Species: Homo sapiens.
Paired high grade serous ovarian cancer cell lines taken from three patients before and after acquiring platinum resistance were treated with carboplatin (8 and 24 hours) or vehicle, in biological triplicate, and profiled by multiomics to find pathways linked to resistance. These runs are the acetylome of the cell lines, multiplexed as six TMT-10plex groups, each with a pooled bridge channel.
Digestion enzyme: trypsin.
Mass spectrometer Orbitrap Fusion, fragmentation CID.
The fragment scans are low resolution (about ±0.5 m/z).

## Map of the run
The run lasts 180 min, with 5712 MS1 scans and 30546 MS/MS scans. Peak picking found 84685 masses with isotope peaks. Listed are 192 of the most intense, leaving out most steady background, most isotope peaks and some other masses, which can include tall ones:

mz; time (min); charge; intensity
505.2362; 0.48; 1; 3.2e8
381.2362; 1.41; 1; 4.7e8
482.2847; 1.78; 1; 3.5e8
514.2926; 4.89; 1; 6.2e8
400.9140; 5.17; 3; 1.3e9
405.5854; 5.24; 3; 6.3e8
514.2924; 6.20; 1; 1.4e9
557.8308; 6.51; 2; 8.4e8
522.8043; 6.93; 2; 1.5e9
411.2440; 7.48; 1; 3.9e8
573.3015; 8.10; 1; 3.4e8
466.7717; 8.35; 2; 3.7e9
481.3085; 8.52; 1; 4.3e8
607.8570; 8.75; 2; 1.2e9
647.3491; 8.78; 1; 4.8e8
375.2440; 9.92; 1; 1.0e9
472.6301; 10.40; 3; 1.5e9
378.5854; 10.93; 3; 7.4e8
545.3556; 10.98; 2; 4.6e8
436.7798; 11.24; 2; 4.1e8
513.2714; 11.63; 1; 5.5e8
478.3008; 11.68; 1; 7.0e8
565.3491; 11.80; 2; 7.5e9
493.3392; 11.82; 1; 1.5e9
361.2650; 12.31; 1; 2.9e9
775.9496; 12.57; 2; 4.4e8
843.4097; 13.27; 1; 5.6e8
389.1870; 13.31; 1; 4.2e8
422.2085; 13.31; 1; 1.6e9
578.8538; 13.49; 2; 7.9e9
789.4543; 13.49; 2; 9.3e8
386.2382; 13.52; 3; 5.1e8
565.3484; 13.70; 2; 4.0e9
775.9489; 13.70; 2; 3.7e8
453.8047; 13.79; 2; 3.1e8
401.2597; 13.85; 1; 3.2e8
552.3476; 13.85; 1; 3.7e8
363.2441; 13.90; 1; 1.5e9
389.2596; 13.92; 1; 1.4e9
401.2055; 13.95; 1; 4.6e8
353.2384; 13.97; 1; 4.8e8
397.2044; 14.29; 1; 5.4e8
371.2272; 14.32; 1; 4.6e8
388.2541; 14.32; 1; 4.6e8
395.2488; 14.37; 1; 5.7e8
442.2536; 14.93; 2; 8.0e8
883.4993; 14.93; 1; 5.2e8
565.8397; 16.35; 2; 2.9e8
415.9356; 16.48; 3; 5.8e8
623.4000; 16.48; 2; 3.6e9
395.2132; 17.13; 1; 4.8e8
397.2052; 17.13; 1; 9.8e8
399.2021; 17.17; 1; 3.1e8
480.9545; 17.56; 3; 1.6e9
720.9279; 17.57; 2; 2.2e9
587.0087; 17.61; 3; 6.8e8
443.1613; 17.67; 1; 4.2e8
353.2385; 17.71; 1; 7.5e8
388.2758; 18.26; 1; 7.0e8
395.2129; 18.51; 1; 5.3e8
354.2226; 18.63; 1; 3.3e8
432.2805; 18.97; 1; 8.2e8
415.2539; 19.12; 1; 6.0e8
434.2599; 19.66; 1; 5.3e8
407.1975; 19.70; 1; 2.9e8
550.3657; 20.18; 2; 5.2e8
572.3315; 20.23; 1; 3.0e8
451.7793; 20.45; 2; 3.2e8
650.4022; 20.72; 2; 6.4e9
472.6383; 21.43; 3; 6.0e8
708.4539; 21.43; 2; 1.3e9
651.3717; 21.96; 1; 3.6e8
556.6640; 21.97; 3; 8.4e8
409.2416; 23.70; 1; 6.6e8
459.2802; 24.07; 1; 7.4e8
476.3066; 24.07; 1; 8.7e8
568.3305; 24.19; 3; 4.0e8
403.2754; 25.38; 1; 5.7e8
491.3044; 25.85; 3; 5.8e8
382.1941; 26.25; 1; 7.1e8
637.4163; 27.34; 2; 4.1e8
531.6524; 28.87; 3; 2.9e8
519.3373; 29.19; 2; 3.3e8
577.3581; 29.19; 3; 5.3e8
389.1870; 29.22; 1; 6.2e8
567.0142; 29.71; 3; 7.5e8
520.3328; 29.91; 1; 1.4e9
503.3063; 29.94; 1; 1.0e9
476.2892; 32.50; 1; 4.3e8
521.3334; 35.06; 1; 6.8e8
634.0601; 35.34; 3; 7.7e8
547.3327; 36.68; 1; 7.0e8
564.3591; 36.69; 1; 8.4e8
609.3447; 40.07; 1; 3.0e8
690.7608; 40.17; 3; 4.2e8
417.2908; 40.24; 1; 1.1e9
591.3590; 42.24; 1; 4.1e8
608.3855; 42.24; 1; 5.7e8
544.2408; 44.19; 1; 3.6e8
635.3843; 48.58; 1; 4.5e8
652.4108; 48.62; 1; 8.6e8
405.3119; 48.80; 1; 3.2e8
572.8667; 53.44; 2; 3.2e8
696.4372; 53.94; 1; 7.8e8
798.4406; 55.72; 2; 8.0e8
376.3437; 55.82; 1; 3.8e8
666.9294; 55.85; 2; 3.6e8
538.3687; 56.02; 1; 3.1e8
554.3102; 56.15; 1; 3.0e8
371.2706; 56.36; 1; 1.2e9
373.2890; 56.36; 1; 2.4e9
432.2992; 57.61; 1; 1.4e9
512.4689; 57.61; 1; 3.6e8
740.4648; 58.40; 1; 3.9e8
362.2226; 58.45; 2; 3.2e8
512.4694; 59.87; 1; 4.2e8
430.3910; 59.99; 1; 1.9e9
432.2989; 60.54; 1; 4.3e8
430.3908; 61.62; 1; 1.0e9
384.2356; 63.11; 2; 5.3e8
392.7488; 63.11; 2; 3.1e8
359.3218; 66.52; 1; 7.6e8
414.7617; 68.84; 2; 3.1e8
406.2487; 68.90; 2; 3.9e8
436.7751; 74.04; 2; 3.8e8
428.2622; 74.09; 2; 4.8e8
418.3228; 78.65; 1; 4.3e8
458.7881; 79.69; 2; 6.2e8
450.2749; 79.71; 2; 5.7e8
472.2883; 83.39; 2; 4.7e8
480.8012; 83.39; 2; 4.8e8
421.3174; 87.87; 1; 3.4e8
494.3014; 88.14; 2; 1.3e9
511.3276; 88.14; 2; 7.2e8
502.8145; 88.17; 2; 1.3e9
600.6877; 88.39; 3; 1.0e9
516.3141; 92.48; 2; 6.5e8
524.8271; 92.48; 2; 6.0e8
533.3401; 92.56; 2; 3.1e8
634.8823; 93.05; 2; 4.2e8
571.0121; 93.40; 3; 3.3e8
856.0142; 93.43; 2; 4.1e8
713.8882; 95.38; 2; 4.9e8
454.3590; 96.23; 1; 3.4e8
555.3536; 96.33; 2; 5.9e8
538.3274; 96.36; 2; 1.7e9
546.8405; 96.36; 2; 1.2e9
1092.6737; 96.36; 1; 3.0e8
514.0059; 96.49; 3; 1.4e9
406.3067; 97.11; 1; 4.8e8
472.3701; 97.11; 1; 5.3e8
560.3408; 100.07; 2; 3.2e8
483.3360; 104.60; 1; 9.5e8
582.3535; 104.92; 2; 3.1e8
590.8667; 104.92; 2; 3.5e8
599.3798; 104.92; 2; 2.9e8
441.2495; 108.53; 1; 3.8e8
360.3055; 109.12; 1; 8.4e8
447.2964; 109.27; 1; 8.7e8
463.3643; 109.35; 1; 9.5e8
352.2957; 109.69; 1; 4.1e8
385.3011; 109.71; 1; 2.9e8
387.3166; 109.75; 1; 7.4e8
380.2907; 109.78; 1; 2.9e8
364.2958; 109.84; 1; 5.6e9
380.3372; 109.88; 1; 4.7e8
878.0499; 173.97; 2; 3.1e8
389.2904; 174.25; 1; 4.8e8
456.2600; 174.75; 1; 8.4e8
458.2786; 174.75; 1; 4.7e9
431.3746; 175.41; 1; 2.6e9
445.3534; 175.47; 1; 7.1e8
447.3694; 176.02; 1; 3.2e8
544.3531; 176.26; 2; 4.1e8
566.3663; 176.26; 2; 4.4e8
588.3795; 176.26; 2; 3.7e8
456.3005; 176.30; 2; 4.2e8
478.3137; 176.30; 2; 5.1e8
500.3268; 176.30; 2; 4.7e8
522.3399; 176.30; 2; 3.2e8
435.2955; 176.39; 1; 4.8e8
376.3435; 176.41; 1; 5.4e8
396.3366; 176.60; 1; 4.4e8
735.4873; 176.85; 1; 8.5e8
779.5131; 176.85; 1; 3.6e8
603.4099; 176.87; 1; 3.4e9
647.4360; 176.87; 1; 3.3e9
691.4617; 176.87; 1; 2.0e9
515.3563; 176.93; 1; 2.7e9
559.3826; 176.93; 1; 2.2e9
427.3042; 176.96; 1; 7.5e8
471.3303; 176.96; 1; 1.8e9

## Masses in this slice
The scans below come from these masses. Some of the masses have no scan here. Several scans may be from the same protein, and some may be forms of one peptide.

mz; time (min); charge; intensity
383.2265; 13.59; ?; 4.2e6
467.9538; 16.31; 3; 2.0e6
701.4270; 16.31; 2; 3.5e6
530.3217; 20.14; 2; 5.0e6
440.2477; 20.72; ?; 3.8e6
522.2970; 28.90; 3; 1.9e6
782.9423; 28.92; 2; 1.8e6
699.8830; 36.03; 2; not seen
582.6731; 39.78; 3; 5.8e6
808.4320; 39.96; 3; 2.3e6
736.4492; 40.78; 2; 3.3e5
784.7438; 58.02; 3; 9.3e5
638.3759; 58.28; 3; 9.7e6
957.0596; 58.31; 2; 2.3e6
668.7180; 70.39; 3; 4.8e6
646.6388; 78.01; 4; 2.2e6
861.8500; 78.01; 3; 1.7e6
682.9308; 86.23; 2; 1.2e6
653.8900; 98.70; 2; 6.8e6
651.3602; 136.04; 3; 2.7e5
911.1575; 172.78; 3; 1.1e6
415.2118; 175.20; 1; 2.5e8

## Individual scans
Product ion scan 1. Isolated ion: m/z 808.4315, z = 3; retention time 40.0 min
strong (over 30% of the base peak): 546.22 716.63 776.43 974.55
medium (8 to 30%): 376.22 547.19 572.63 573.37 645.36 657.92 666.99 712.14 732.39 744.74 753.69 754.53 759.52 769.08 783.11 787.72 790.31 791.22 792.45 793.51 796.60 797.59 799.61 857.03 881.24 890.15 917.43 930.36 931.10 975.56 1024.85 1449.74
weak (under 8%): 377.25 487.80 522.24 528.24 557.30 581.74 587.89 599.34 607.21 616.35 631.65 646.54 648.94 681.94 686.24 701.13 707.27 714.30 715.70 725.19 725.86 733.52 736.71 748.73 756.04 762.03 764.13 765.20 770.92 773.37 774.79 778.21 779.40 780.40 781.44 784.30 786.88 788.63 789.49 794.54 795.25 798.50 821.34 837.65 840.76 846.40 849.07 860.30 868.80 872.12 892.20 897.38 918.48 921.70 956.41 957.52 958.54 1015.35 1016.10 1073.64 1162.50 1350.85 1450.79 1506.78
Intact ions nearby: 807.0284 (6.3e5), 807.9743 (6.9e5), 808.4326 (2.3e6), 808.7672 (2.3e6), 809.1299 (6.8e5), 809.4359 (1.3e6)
Peptide: (tmt)-EVVEC(cam)QSTSTVGGQSVK(ac)K(tmt) 0.99
Source protein: Remodeling and spacing factor 1 (RSF1, Q96T23)
Marked peaks: 376.22 y1, 377.25 y1 iso1, 546.22 y2, 547.19 y2 iso1, 557.30 b3, 587.89 y9 2+, 645.36 y3, 646.54 y3 iso1, 666.99 b10-H2O 2+, 681.94 y11 2+, 686.24 b4, 716.63 b11-H2O 2+ or y12-H2O 2+, 732.39 y4, 733.52 y4 iso1, 744.74 b12-H2O 2+, 753.69 b12 2+, 789.49 y13 2+, 846.40 b5, 890.15 b15 2+, 917.43 y6, 918.48 y6 iso1, 930.36 b16-H2O 2+, 974.55 y7, 975.56 y7 iso1, 1073.64 y8, 1162.50 b8, 1449.74 y12 or b11, 1506.78 b12

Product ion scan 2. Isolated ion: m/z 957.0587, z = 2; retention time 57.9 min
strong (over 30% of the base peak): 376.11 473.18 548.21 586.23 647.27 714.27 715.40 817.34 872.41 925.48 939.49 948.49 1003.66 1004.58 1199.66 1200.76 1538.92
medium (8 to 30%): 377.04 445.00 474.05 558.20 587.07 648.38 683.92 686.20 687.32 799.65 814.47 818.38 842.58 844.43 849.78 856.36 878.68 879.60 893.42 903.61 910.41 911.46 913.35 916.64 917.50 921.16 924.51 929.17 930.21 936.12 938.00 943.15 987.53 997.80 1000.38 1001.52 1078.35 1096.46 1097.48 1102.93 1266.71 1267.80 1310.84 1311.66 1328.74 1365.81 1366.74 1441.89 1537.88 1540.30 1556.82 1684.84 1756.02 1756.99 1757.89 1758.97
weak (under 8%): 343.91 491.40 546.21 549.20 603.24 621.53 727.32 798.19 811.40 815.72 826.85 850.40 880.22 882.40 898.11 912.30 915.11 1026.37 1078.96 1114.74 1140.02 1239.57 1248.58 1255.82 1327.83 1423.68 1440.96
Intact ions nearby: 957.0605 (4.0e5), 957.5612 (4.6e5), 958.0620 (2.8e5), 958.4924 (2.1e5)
Peptide: (tmt)-GGEIQPVSVK(ac)VGDK(tmt) 0.99
Source protein: 10 kDa heat shock protein, mitochondrial (HSPE1, P61604)
Marked peaks: 376.11 y1, 377.04 y1 iso1, 473.18 b3, 474.05 b3 iso1, 491.40 y2, 548.21 y3, 549.20 y3 iso1, 558.20 a4, 586.23 b4, 587.07 b4 iso1, 647.27 y4, 648.38 y4 iso1, 714.27 b5, 715.40 b5 iso1, 811.40 b6, 817.34 y5, 818.38 y5 iso1, 882.40 a7, 893.42 b7-NH3, 910.41 b7, 1003.66 y7, 1096.46 b9, 1097.48 b9 iso1, 1199.66 y9, 1248.58 b10-H2O, 1266.71 b10, 1365.81 b11, 1423.68 y11-NH3, 1537.88 b13

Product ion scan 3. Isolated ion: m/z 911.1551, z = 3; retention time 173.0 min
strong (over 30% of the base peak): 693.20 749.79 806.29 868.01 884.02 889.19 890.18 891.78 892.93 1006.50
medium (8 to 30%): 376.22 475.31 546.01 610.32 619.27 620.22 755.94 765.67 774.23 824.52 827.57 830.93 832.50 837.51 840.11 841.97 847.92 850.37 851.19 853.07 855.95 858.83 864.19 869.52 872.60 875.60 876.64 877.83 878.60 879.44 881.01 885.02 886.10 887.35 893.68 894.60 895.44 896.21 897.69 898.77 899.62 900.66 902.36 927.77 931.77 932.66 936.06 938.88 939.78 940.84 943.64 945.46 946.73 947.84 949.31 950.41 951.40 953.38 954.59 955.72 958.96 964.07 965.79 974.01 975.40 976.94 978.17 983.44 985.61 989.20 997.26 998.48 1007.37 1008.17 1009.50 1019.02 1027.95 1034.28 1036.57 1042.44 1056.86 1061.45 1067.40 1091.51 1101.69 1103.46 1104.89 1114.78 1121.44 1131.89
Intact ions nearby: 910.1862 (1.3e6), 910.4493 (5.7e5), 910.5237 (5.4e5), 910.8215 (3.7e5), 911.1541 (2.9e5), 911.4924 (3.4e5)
Peptide: (tmt)-AVANETGAFFFLIN(deam)GPEIM(ox)SK(tmt) 0.55
Source protein: Transitional endoplasmic reticulum ATPase (VCP, P55072), if the peptide is right
Marked peaks: 376.22 y1, 610.32 y3, 619.27 b10 2+, 693.20 b11 2+, 749.79 b12 2+, 806.29 b13 2+, 891.78 b15 2+, 949.31 y6, 950.41 y6 iso1, 958.96 y15 2+, 1006.50 y7, 1007.37 y7 iso1, 1009.50 y16 2+, 1061.45 b18 2+, 1121.44 y8

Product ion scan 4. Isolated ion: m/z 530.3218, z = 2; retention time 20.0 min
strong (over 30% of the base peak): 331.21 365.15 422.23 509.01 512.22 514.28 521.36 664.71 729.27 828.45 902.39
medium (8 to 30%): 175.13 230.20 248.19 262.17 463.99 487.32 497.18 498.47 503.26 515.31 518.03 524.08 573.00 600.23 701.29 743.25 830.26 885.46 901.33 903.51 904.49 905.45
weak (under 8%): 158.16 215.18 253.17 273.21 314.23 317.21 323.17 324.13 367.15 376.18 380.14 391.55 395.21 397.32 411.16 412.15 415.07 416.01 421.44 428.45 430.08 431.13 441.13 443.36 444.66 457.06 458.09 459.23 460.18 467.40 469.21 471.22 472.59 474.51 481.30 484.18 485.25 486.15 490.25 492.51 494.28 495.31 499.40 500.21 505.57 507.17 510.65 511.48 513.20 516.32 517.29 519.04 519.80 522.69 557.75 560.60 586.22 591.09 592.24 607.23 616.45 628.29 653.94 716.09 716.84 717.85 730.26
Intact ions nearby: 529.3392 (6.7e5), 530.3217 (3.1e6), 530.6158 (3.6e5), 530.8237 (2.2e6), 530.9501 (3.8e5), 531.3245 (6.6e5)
Peptide: (tmt)-SK(ac)LEVGR 0.95
Source protein: Protein BUD31 homolog (BUD31, P41223)
Marked peaks: 175.13 y1, 317.21 b1, 331.21 y3, 365.15 b4 2+, 460.18 y4, 469.21 b2-H2O, 487.32 b2, 521.36 precursor-H2O 2+, 600.23 b3, 729.27 b4, 730.26 b4 iso1, 743.25 y6, 828.45 b5, 885.46 b6

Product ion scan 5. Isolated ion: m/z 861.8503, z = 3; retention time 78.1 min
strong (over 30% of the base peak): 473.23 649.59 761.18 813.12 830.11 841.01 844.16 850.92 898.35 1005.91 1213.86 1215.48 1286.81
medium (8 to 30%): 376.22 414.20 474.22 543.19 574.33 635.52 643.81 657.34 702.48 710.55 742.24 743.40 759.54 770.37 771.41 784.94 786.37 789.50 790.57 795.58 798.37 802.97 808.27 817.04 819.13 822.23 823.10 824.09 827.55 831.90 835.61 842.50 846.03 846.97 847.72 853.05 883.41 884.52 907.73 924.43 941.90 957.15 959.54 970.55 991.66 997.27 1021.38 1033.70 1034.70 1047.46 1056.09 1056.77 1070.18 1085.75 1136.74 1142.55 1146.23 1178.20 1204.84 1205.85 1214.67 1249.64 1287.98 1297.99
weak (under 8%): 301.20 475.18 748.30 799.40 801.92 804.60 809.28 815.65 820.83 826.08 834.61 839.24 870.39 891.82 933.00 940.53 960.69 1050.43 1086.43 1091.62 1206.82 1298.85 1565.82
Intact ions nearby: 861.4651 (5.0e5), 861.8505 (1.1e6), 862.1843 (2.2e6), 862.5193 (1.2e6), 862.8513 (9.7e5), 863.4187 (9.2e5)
Peptide: (tmt)-AIENLIGK(tmt)PTEK(ac)SQTPK(tmt) 0.99
Source protein: Remodeling and spacing factor 1 (RSF1, Q96T23)
Marked peaks: 301.20 b1, 376.22 y1, 414.20 b2, 473.23 y2, 474.22 y2 iso1, 543.19 b3, 574.33 y3, 643.81 y9 2+, 649.59 b8 2+, 657.34 b4, 702.48 y4, 748.30 b10 2+, 770.37 b5, 771.41 b5 iso1, 789.50 y5, 790.57 y5 iso1, 813.12 b11 2+, 850.92 y11 2+, 883.41 b6, 884.52 b6 iso1, 898.35 b12 2+, 907.73 y12 2+, 940.53 b7, 941.90 b13 2+, 959.54 y6, 960.69 y6 iso1, 1005.91 b14 2+, 1021.38 y14 2+, 1056.09 b15 2+, 1085.75 y15 2+, 1142.55 y16 2+, 1286.81 y9, 1287.98 y9 iso1

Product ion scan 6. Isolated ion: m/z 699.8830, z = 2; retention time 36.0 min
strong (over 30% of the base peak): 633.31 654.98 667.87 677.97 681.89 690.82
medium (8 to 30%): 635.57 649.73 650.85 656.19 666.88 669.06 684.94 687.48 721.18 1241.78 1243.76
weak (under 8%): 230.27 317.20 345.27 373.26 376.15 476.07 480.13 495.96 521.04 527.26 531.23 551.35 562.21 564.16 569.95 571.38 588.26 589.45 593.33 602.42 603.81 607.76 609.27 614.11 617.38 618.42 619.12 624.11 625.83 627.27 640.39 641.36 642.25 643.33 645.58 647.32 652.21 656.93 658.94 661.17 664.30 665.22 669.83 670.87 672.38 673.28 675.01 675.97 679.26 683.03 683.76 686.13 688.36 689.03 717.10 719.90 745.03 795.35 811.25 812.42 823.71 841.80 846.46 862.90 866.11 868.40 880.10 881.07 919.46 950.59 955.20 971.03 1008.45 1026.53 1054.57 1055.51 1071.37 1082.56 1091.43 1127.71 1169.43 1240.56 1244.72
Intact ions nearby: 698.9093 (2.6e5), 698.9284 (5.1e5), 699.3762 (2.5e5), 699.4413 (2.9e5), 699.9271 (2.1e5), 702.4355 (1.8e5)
Peptide: (tmt)-SYAK(ac)FSATPR 0.99
Source protein: 26S proteasome regulatory subunit 7 (PSMC2, P35998)
Marked peaks: 480.13 b2, 531.23 y5, 661.17 y6-NH3, 677.97 y6, 690.82 precursor-H2O 2+, 721.18 b4, 868.40 b5, 919.46 y8, 955.20 b6, 1008.45 b7-H2O

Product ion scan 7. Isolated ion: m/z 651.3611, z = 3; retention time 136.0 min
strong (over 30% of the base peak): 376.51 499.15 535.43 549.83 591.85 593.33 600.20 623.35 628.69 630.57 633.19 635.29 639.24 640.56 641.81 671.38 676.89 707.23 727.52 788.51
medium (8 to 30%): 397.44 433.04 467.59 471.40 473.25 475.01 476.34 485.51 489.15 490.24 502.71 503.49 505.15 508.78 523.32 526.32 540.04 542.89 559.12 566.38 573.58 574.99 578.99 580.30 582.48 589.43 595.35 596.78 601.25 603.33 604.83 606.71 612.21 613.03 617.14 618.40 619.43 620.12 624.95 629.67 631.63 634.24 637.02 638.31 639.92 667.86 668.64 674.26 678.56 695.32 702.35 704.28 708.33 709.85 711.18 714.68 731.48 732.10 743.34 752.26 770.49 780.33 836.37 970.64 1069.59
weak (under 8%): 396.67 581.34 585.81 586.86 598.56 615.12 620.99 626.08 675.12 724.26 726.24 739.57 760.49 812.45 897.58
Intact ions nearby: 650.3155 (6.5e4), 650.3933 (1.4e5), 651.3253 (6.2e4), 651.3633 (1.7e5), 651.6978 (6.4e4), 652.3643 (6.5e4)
Peptide: (tmt)-SDFYDIVLVATPLNR 0.90
Source protein: Prenylcysteine oxidase 1 (PCYOX1, Q9UHG3)
Marked peaks: 499.15 y4, 535.43 b7 2+, 591.85 b8 2+, 600.20 y5, 601.25 y5 iso1, 641.81 b9 2+, 671.38 y6, 676.89 b10 2+, 724.26 b4-H2O, 727.52 b11 2+, 770.49 y7

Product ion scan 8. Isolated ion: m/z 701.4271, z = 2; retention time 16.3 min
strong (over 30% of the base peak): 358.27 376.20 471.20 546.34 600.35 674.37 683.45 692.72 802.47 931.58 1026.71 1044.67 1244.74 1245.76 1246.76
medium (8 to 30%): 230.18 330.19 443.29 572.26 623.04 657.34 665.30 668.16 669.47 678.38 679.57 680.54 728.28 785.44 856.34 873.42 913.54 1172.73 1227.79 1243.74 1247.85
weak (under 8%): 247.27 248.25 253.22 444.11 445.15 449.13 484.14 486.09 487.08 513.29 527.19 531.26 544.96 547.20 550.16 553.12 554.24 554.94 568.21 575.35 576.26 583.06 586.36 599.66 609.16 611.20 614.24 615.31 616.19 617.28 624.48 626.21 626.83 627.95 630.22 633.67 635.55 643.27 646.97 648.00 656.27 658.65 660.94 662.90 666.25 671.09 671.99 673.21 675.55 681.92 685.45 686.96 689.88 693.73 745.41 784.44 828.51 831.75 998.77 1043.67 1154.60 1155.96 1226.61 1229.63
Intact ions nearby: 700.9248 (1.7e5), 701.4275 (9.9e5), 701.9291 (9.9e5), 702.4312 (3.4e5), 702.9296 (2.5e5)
Peptide: (tmt)-QIEQQK(ac)K(tmt) 0.99
Source protein: V-type proton ATPase subunit E 1 (ATP6V1E1, P36543) (or a close relative)
Marked peaks: 330.19 a1, 358.27 b1, 376.20 y1, 443.29 a2, 471.20 b2, 546.34 y2, 547.20 y2 iso1, 572.26 a3, 600.35 b3, 657.34 y3-NH3, 674.37 y3, 675.55 y3 iso1, 692.72 precursor-H2O 2+, 728.28 b4, 785.44 y4-NH3, 802.47 y4, 856.34 b5, 913.54 y5-H2O, 931.58 y5, 1026.71 b6, 1044.67 y6

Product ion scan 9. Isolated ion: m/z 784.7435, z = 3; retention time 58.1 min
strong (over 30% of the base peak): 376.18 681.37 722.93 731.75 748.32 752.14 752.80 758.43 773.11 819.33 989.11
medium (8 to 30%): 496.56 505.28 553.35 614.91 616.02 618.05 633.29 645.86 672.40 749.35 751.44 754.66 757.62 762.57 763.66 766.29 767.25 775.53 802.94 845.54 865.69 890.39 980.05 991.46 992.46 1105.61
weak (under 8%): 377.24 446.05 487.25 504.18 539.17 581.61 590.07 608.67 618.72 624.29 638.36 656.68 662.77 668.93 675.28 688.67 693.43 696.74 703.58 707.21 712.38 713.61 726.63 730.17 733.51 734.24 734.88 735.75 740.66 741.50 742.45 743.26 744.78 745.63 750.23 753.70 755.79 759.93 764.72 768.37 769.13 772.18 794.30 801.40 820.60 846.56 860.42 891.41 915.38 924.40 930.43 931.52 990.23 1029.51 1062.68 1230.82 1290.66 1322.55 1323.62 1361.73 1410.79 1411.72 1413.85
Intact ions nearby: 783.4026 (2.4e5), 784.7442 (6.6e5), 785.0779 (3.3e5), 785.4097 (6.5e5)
Peptide: (tmt)-DSSVGK(ac)M(ox)IGQATAADQEK(tmt) 0.99
Source protein: Protein AF1q (MLLT11, Q13015)
Marked peaks: 376.18 y1, 377.24 y1 iso1, 487.25 y2-H2O, 496.56 b7 2+ or y7 2+, 505.28 y2, 553.35 b8 2+, 624.29 y10 2+, 633.29 y3, 645.86 b10 2+, 672.40 b11-H2O 2+ or y11-NH3 2+, 675.28 b5, 722.93 b12-H2O 2+, 731.75 b12 2+, 748.32 y4, 749.35 y4 iso1, 754.66 y12 2+, 758.43 b13-H2O 2+, 767.25 b13 2+, 801.40 y5-H2O, 802.94 b14 2+, 819.33 y5, 860.42 b15 2+, 890.39 y6, 891.41 y6 iso1, 924.40 b16 2+, 980.05 b17-H2O 2+, 989.11 b17 2+, 991.46 y7, 1105.61 b8, 1290.66 b10, 1361.73 b11

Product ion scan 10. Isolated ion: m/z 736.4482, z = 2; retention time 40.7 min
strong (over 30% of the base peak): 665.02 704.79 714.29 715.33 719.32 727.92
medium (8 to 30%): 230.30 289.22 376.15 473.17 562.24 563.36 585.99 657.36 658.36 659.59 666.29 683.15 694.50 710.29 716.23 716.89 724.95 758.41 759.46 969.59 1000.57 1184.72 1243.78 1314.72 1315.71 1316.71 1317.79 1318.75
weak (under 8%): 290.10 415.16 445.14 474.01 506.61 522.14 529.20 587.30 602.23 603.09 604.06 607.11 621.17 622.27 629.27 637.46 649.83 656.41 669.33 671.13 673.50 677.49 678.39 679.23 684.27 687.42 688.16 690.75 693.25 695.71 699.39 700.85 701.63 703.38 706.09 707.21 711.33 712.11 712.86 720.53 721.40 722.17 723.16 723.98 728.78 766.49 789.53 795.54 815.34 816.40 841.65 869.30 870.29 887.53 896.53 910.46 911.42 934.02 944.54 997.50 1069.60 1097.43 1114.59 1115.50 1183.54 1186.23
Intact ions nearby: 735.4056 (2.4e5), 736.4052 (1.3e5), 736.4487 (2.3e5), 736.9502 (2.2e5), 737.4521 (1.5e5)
Relative to scan 2, the neutral mass is about 441.22 Da lighter. Recurring here: scan 2's b3, b5, b7 and y1. Moved by the same mass: scan 2's y7 to 562.24 (y3 here), y9 to 758.41 (y5 here).
Peptide: (tmt)-GGEIQPVSVK(tmt) 0.90
Source protein: 10 kDa heat shock protein, mitochondrial (HSPE1, P61604)
Marked peaks: 376.15 y1, 445.14 a3, 473.17 b3, 474.01 b3 iso1, 562.24 y3, 714.29 b5, 758.41 y5, 910.46 b7, 997.50 b8

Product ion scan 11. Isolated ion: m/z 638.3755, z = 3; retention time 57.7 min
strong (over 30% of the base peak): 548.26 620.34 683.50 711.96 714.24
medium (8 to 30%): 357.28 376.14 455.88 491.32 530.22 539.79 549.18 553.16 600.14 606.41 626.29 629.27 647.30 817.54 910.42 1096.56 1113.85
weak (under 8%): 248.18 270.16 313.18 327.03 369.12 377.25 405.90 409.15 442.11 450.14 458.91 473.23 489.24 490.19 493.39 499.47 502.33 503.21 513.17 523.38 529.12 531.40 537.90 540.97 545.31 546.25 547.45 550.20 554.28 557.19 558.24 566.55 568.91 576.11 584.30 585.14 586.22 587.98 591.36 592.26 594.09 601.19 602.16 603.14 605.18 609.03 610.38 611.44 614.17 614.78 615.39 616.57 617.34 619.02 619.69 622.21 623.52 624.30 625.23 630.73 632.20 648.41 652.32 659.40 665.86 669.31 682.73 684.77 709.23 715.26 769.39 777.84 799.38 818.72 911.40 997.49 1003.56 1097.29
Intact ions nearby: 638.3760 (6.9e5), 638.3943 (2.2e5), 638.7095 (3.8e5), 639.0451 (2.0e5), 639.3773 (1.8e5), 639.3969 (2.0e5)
Same neutral mass as scan 2, in a different charge state and at about the same time. The peaks in common include that scan's b7, b9, y1, y2, y3, y4, y5 and y7.
Peptide: (tmt)-GGEIQPVSVK(ac)VGDK(tmt) 0.99
Source protein: 10 kDa heat shock protein, mitochondrial (HSPE1, P61604)
Marked peaks: 376.14 y1, 377.25 y1 iso1, 455.88 b7 2+, 491.32 y2, 502.33 y7 2+, 530.22 y3-H2O, 531.40 y3-H2O iso1, 539.79 b9-H2O 2+, 548.26 y3, 549.18 y3 iso1, 586.22 b4, 600.14 y9 2+, 629.27 y4-H2O, 647.30 y4, 648.41 y4 iso1, 683.50 b11 2+, 711.96 b12 2+, 714.24 b5, 715.26 b5 iso1, 769.39 b13 2+, 799.38 y5-H2O, 817.54 y5, 818.72 y5 iso1, 910.42 b7, 911.40 b7 iso1, 997.49 b8, 1003.56 y7, 1096.56 b9

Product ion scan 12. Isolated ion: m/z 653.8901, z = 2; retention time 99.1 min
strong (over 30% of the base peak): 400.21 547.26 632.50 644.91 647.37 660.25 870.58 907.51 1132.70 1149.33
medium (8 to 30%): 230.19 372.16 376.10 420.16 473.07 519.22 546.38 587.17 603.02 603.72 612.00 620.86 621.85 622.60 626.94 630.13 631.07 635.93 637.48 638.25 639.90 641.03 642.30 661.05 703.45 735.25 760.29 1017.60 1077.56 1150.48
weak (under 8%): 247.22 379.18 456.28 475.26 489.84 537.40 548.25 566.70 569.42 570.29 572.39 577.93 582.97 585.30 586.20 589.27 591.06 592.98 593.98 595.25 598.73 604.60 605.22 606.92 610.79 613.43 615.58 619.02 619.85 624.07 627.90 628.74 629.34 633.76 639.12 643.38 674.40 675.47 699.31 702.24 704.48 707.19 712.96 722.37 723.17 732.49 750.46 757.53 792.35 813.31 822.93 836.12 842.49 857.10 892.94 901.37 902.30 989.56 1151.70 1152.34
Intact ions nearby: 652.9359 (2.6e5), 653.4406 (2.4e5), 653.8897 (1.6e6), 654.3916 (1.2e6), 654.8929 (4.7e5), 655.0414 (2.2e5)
Peptide: (tmt)-K(ac)FLPLFDR 0.99
Source protein: 10 kDa heat shock protein, mitochondrial (HSPE1, P61604)
Marked peaks: 372.16 a1, 400.21 b1, 420.16 y3-NH3, 519.22 a2, 547.26 b2, 548.25 b2 iso1, 629.34 y5-H2O, 632.50 a3, 642.30 b3-H2O, 644.91 precursor-H2O 2+, 647.37 y5, 660.25 b3, 661.05 b3 iso1, 757.53 b4, 760.29 y6, 870.58 b5, 907.51 y7, 1017.60 b6, 1132.70 b7

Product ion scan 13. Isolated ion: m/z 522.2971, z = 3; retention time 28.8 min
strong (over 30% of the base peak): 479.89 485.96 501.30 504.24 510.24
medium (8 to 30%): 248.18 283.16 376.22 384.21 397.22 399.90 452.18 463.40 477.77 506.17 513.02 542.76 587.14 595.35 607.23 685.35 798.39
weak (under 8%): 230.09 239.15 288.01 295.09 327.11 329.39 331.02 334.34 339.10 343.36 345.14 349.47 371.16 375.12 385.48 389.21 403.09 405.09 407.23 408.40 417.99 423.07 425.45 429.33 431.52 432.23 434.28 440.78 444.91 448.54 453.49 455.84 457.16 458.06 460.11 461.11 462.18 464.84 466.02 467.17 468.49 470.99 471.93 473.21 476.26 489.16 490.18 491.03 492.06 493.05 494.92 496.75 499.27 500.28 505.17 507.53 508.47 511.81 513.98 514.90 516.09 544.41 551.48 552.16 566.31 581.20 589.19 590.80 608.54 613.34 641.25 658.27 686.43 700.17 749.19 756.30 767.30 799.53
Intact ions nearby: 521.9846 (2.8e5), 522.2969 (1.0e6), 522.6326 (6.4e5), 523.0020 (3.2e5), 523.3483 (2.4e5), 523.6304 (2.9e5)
Peptide: (tmt)-TPSK(ac)LC(cam)SGSK(tmt) 0.90
Source protein: RNA-binding protein 27 (RBM27, Q9P2N5)
Marked peaks: 376.22 y1, 384.21 y5 2+, 399.90 b5 2+, 463.40 y2, 479.89 b6 2+, 542.76 b8-H2O 2+, 595.35 b9 2+, 607.23 y4, 685.35 b4, 686.43 b4 iso1, 767.30 y5, 798.39 b5, 799.53 b5 iso1

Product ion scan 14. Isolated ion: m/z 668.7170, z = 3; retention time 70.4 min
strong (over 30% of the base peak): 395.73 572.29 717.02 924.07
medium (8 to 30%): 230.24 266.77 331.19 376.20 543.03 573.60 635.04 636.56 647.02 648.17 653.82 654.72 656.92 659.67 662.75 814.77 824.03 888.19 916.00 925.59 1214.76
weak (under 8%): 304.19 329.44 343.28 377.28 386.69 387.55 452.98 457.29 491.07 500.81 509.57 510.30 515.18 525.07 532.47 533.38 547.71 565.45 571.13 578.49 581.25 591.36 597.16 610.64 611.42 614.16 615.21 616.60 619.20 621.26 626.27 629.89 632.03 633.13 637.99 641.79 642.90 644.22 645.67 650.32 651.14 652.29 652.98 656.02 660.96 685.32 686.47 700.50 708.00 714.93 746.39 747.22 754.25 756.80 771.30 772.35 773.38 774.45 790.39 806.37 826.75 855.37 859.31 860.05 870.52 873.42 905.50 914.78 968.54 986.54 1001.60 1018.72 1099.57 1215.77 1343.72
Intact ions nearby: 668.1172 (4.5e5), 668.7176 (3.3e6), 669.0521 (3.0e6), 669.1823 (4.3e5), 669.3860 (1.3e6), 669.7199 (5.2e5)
Peptide: (tmt)-GK(ac)DISTILDEERK(tmt) 0.99
Source protein: Remodeling and spacing factor 1 (RSF1, Q96T23)
Marked peaks: 266.77 y2 2+, 331.19 y3 2+, 376.20 y1, 377.28 y1 iso1, 395.73 y4 2+, 457.29 b2, 532.47 y2, 572.29 b3, 573.60 y12 3+, 662.75 precursor-H2O 3+, 685.32 b4, 686.47 b4 iso1, 717.02 y10 2+, 774.45 y11 2+, 790.39 y4, 814.77 b12 2+, 873.42 b6, 905.50 y5, 986.54 b7, 1099.57 b8, 1214.76 b9, 1215.77 b9 iso1, 1343.72 b10

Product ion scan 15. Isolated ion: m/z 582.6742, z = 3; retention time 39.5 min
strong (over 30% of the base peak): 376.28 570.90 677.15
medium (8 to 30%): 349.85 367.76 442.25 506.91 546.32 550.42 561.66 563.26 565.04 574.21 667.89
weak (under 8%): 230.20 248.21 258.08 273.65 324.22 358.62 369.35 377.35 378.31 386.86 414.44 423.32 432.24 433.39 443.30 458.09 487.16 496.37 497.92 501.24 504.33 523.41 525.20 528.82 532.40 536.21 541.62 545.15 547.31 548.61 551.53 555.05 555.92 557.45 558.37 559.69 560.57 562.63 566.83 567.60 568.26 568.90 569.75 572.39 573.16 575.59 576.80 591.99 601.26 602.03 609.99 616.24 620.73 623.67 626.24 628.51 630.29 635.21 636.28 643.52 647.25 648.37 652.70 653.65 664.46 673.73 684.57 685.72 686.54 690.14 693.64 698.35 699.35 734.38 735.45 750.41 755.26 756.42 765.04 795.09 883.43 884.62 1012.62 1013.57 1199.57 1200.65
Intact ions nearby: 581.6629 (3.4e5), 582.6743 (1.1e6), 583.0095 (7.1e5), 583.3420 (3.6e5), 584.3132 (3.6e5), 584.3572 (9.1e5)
Peptide: (tmt)-VLPSEQESTK(ac)K(tmt) 0.99
Source protein: Remodeling and spacing factor 1 (RSF1, Q96T23)
Marked peaks: 367.76 y4 2+, 376.28 y1, 377.35 y1 iso1, 432.24 y5 2+, 442.25 b2 or b6 2+, 496.37 y6 2+, 506.91 b7 2+, 546.32 y2, 547.31 y2 iso1, 550.42 b8 2+, 677.15 b10-H2O 2+, 734.38 y4, 735.45 y4 iso1, 883.43 b6, 884.62 b6 iso1, 1012.62 b7, 1013.57 b7 iso1

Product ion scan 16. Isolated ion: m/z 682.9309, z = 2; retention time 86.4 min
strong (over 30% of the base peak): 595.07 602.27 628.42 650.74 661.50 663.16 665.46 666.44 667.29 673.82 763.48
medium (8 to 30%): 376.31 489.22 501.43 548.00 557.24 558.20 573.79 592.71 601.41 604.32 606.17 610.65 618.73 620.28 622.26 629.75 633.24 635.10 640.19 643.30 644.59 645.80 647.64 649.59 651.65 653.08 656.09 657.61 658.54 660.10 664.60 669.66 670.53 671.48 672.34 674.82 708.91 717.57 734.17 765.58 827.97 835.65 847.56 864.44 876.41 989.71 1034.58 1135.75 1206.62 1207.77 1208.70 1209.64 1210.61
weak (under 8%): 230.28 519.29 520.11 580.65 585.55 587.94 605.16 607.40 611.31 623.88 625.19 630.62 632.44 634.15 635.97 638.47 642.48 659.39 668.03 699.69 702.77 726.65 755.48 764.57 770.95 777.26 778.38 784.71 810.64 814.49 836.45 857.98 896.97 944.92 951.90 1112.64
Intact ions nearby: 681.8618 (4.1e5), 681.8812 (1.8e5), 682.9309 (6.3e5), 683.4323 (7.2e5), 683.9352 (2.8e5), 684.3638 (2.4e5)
Peptide: (tmt)-TK(ac)FDLLK(tmt) 0.90
Source protein: FAST kinase domain-containing protein 5, mitochondrial (FASTKD5, Q7L8L6)
Marked peaks: 376.31 y1, 489.22 y2, 501.43 b2, 585.55 y3-NH3, 602.27 y3, 620.28 a3, 673.82 precursor-H2O 2+, 717.57 y4, 763.48 b4, 764.57 b4 iso1, 847.56 y5-NH3, 864.44 y5, 876.41 b5, 989.71 b6, 1034.58 y6

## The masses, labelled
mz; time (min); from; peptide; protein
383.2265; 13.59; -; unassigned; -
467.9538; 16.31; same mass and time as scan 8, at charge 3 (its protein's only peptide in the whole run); (tmt)-QIEQQK(ac)K(tmt); ATP6V1E1 (or a close relative) (rests on one peptide)
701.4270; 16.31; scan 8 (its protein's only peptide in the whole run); (tmt)-QIEQQK(ac)K(tmt); ATP6V1E1 (or a close relative) (rests on one peptide)
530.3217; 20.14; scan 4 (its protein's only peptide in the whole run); (tmt)-SK(ac)LEVGR; BUD31 (rests on one peptide)
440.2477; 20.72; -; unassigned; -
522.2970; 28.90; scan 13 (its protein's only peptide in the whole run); (tmt)-TPSK(ac)LC(cam)SGSK(tmt); RBM27 (rests on one peptide)
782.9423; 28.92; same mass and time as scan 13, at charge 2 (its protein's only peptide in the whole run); (tmt)-TPSK(ac)LC(cam)SGSK(tmt); RBM27 (rests on one peptide)
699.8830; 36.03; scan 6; (tmt)-SYAK(ac)FSATPR; PSMC2
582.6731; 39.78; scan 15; (tmt)-VLPSEQESTK(ac)K(tmt); RSF1
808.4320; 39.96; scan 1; (tmt)-EVVEC(cam)QSTSTVGGQSVK(ac)K(tmt); RSF1
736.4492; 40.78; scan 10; (tmt)-GGEIQPVSVK(tmt); HSPE1
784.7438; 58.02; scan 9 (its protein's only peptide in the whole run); (tmt)-DSSVGK(ac)M(ox)IGQATAADQEK(tmt); MLLT11 (rests on one peptide)
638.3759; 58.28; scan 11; (tmt)-GGEIQPVSVK(ac)VGDK(tmt); HSPE1
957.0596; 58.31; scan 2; (tmt)-GGEIQPVSVK(ac)VGDK(tmt); HSPE1
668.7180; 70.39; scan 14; (tmt)-GK(ac)DISTILDEERK(tmt); RSF1
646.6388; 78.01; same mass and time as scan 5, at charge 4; (tmt)-AIENLIGK(tmt)PTEK(ac)SQTPK(tmt); RSF1
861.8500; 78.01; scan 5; (tmt)-AIENLIGK(tmt)PTEK(ac)SQTPK(tmt); RSF1
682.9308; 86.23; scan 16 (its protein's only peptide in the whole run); (tmt)-TK(ac)FDLLK(tmt); FASTKD5 (rests on one peptide)
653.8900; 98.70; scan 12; (tmt)-K(ac)FLPLFDR; HSPE1
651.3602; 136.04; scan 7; (tmt)-SDFYDIVLVATPLNR; PCYOX1
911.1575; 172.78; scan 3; (tmt)-AVANETGAFFFLIN(deam)GPEIM(ox)SK(tmt) (uncertain); VCP, if the peptide is right
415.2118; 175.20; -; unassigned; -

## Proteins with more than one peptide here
- Scans 1, 5, 14 and 15: 4 peptides of Remodeling and spacing factor 1 (RSF1, Q96T23). These scans cover residues 646-663, 1060-1072, 1329-1339 and 1379-1395 of its 1441 residues.
- Scans 2, 10, 11 and 12: 3 peptides of 10 kDa heat shock protein, mitochondrial (HSPE1, P61604). These scans cover residues 8-15 and 57-70 of its 102 residues.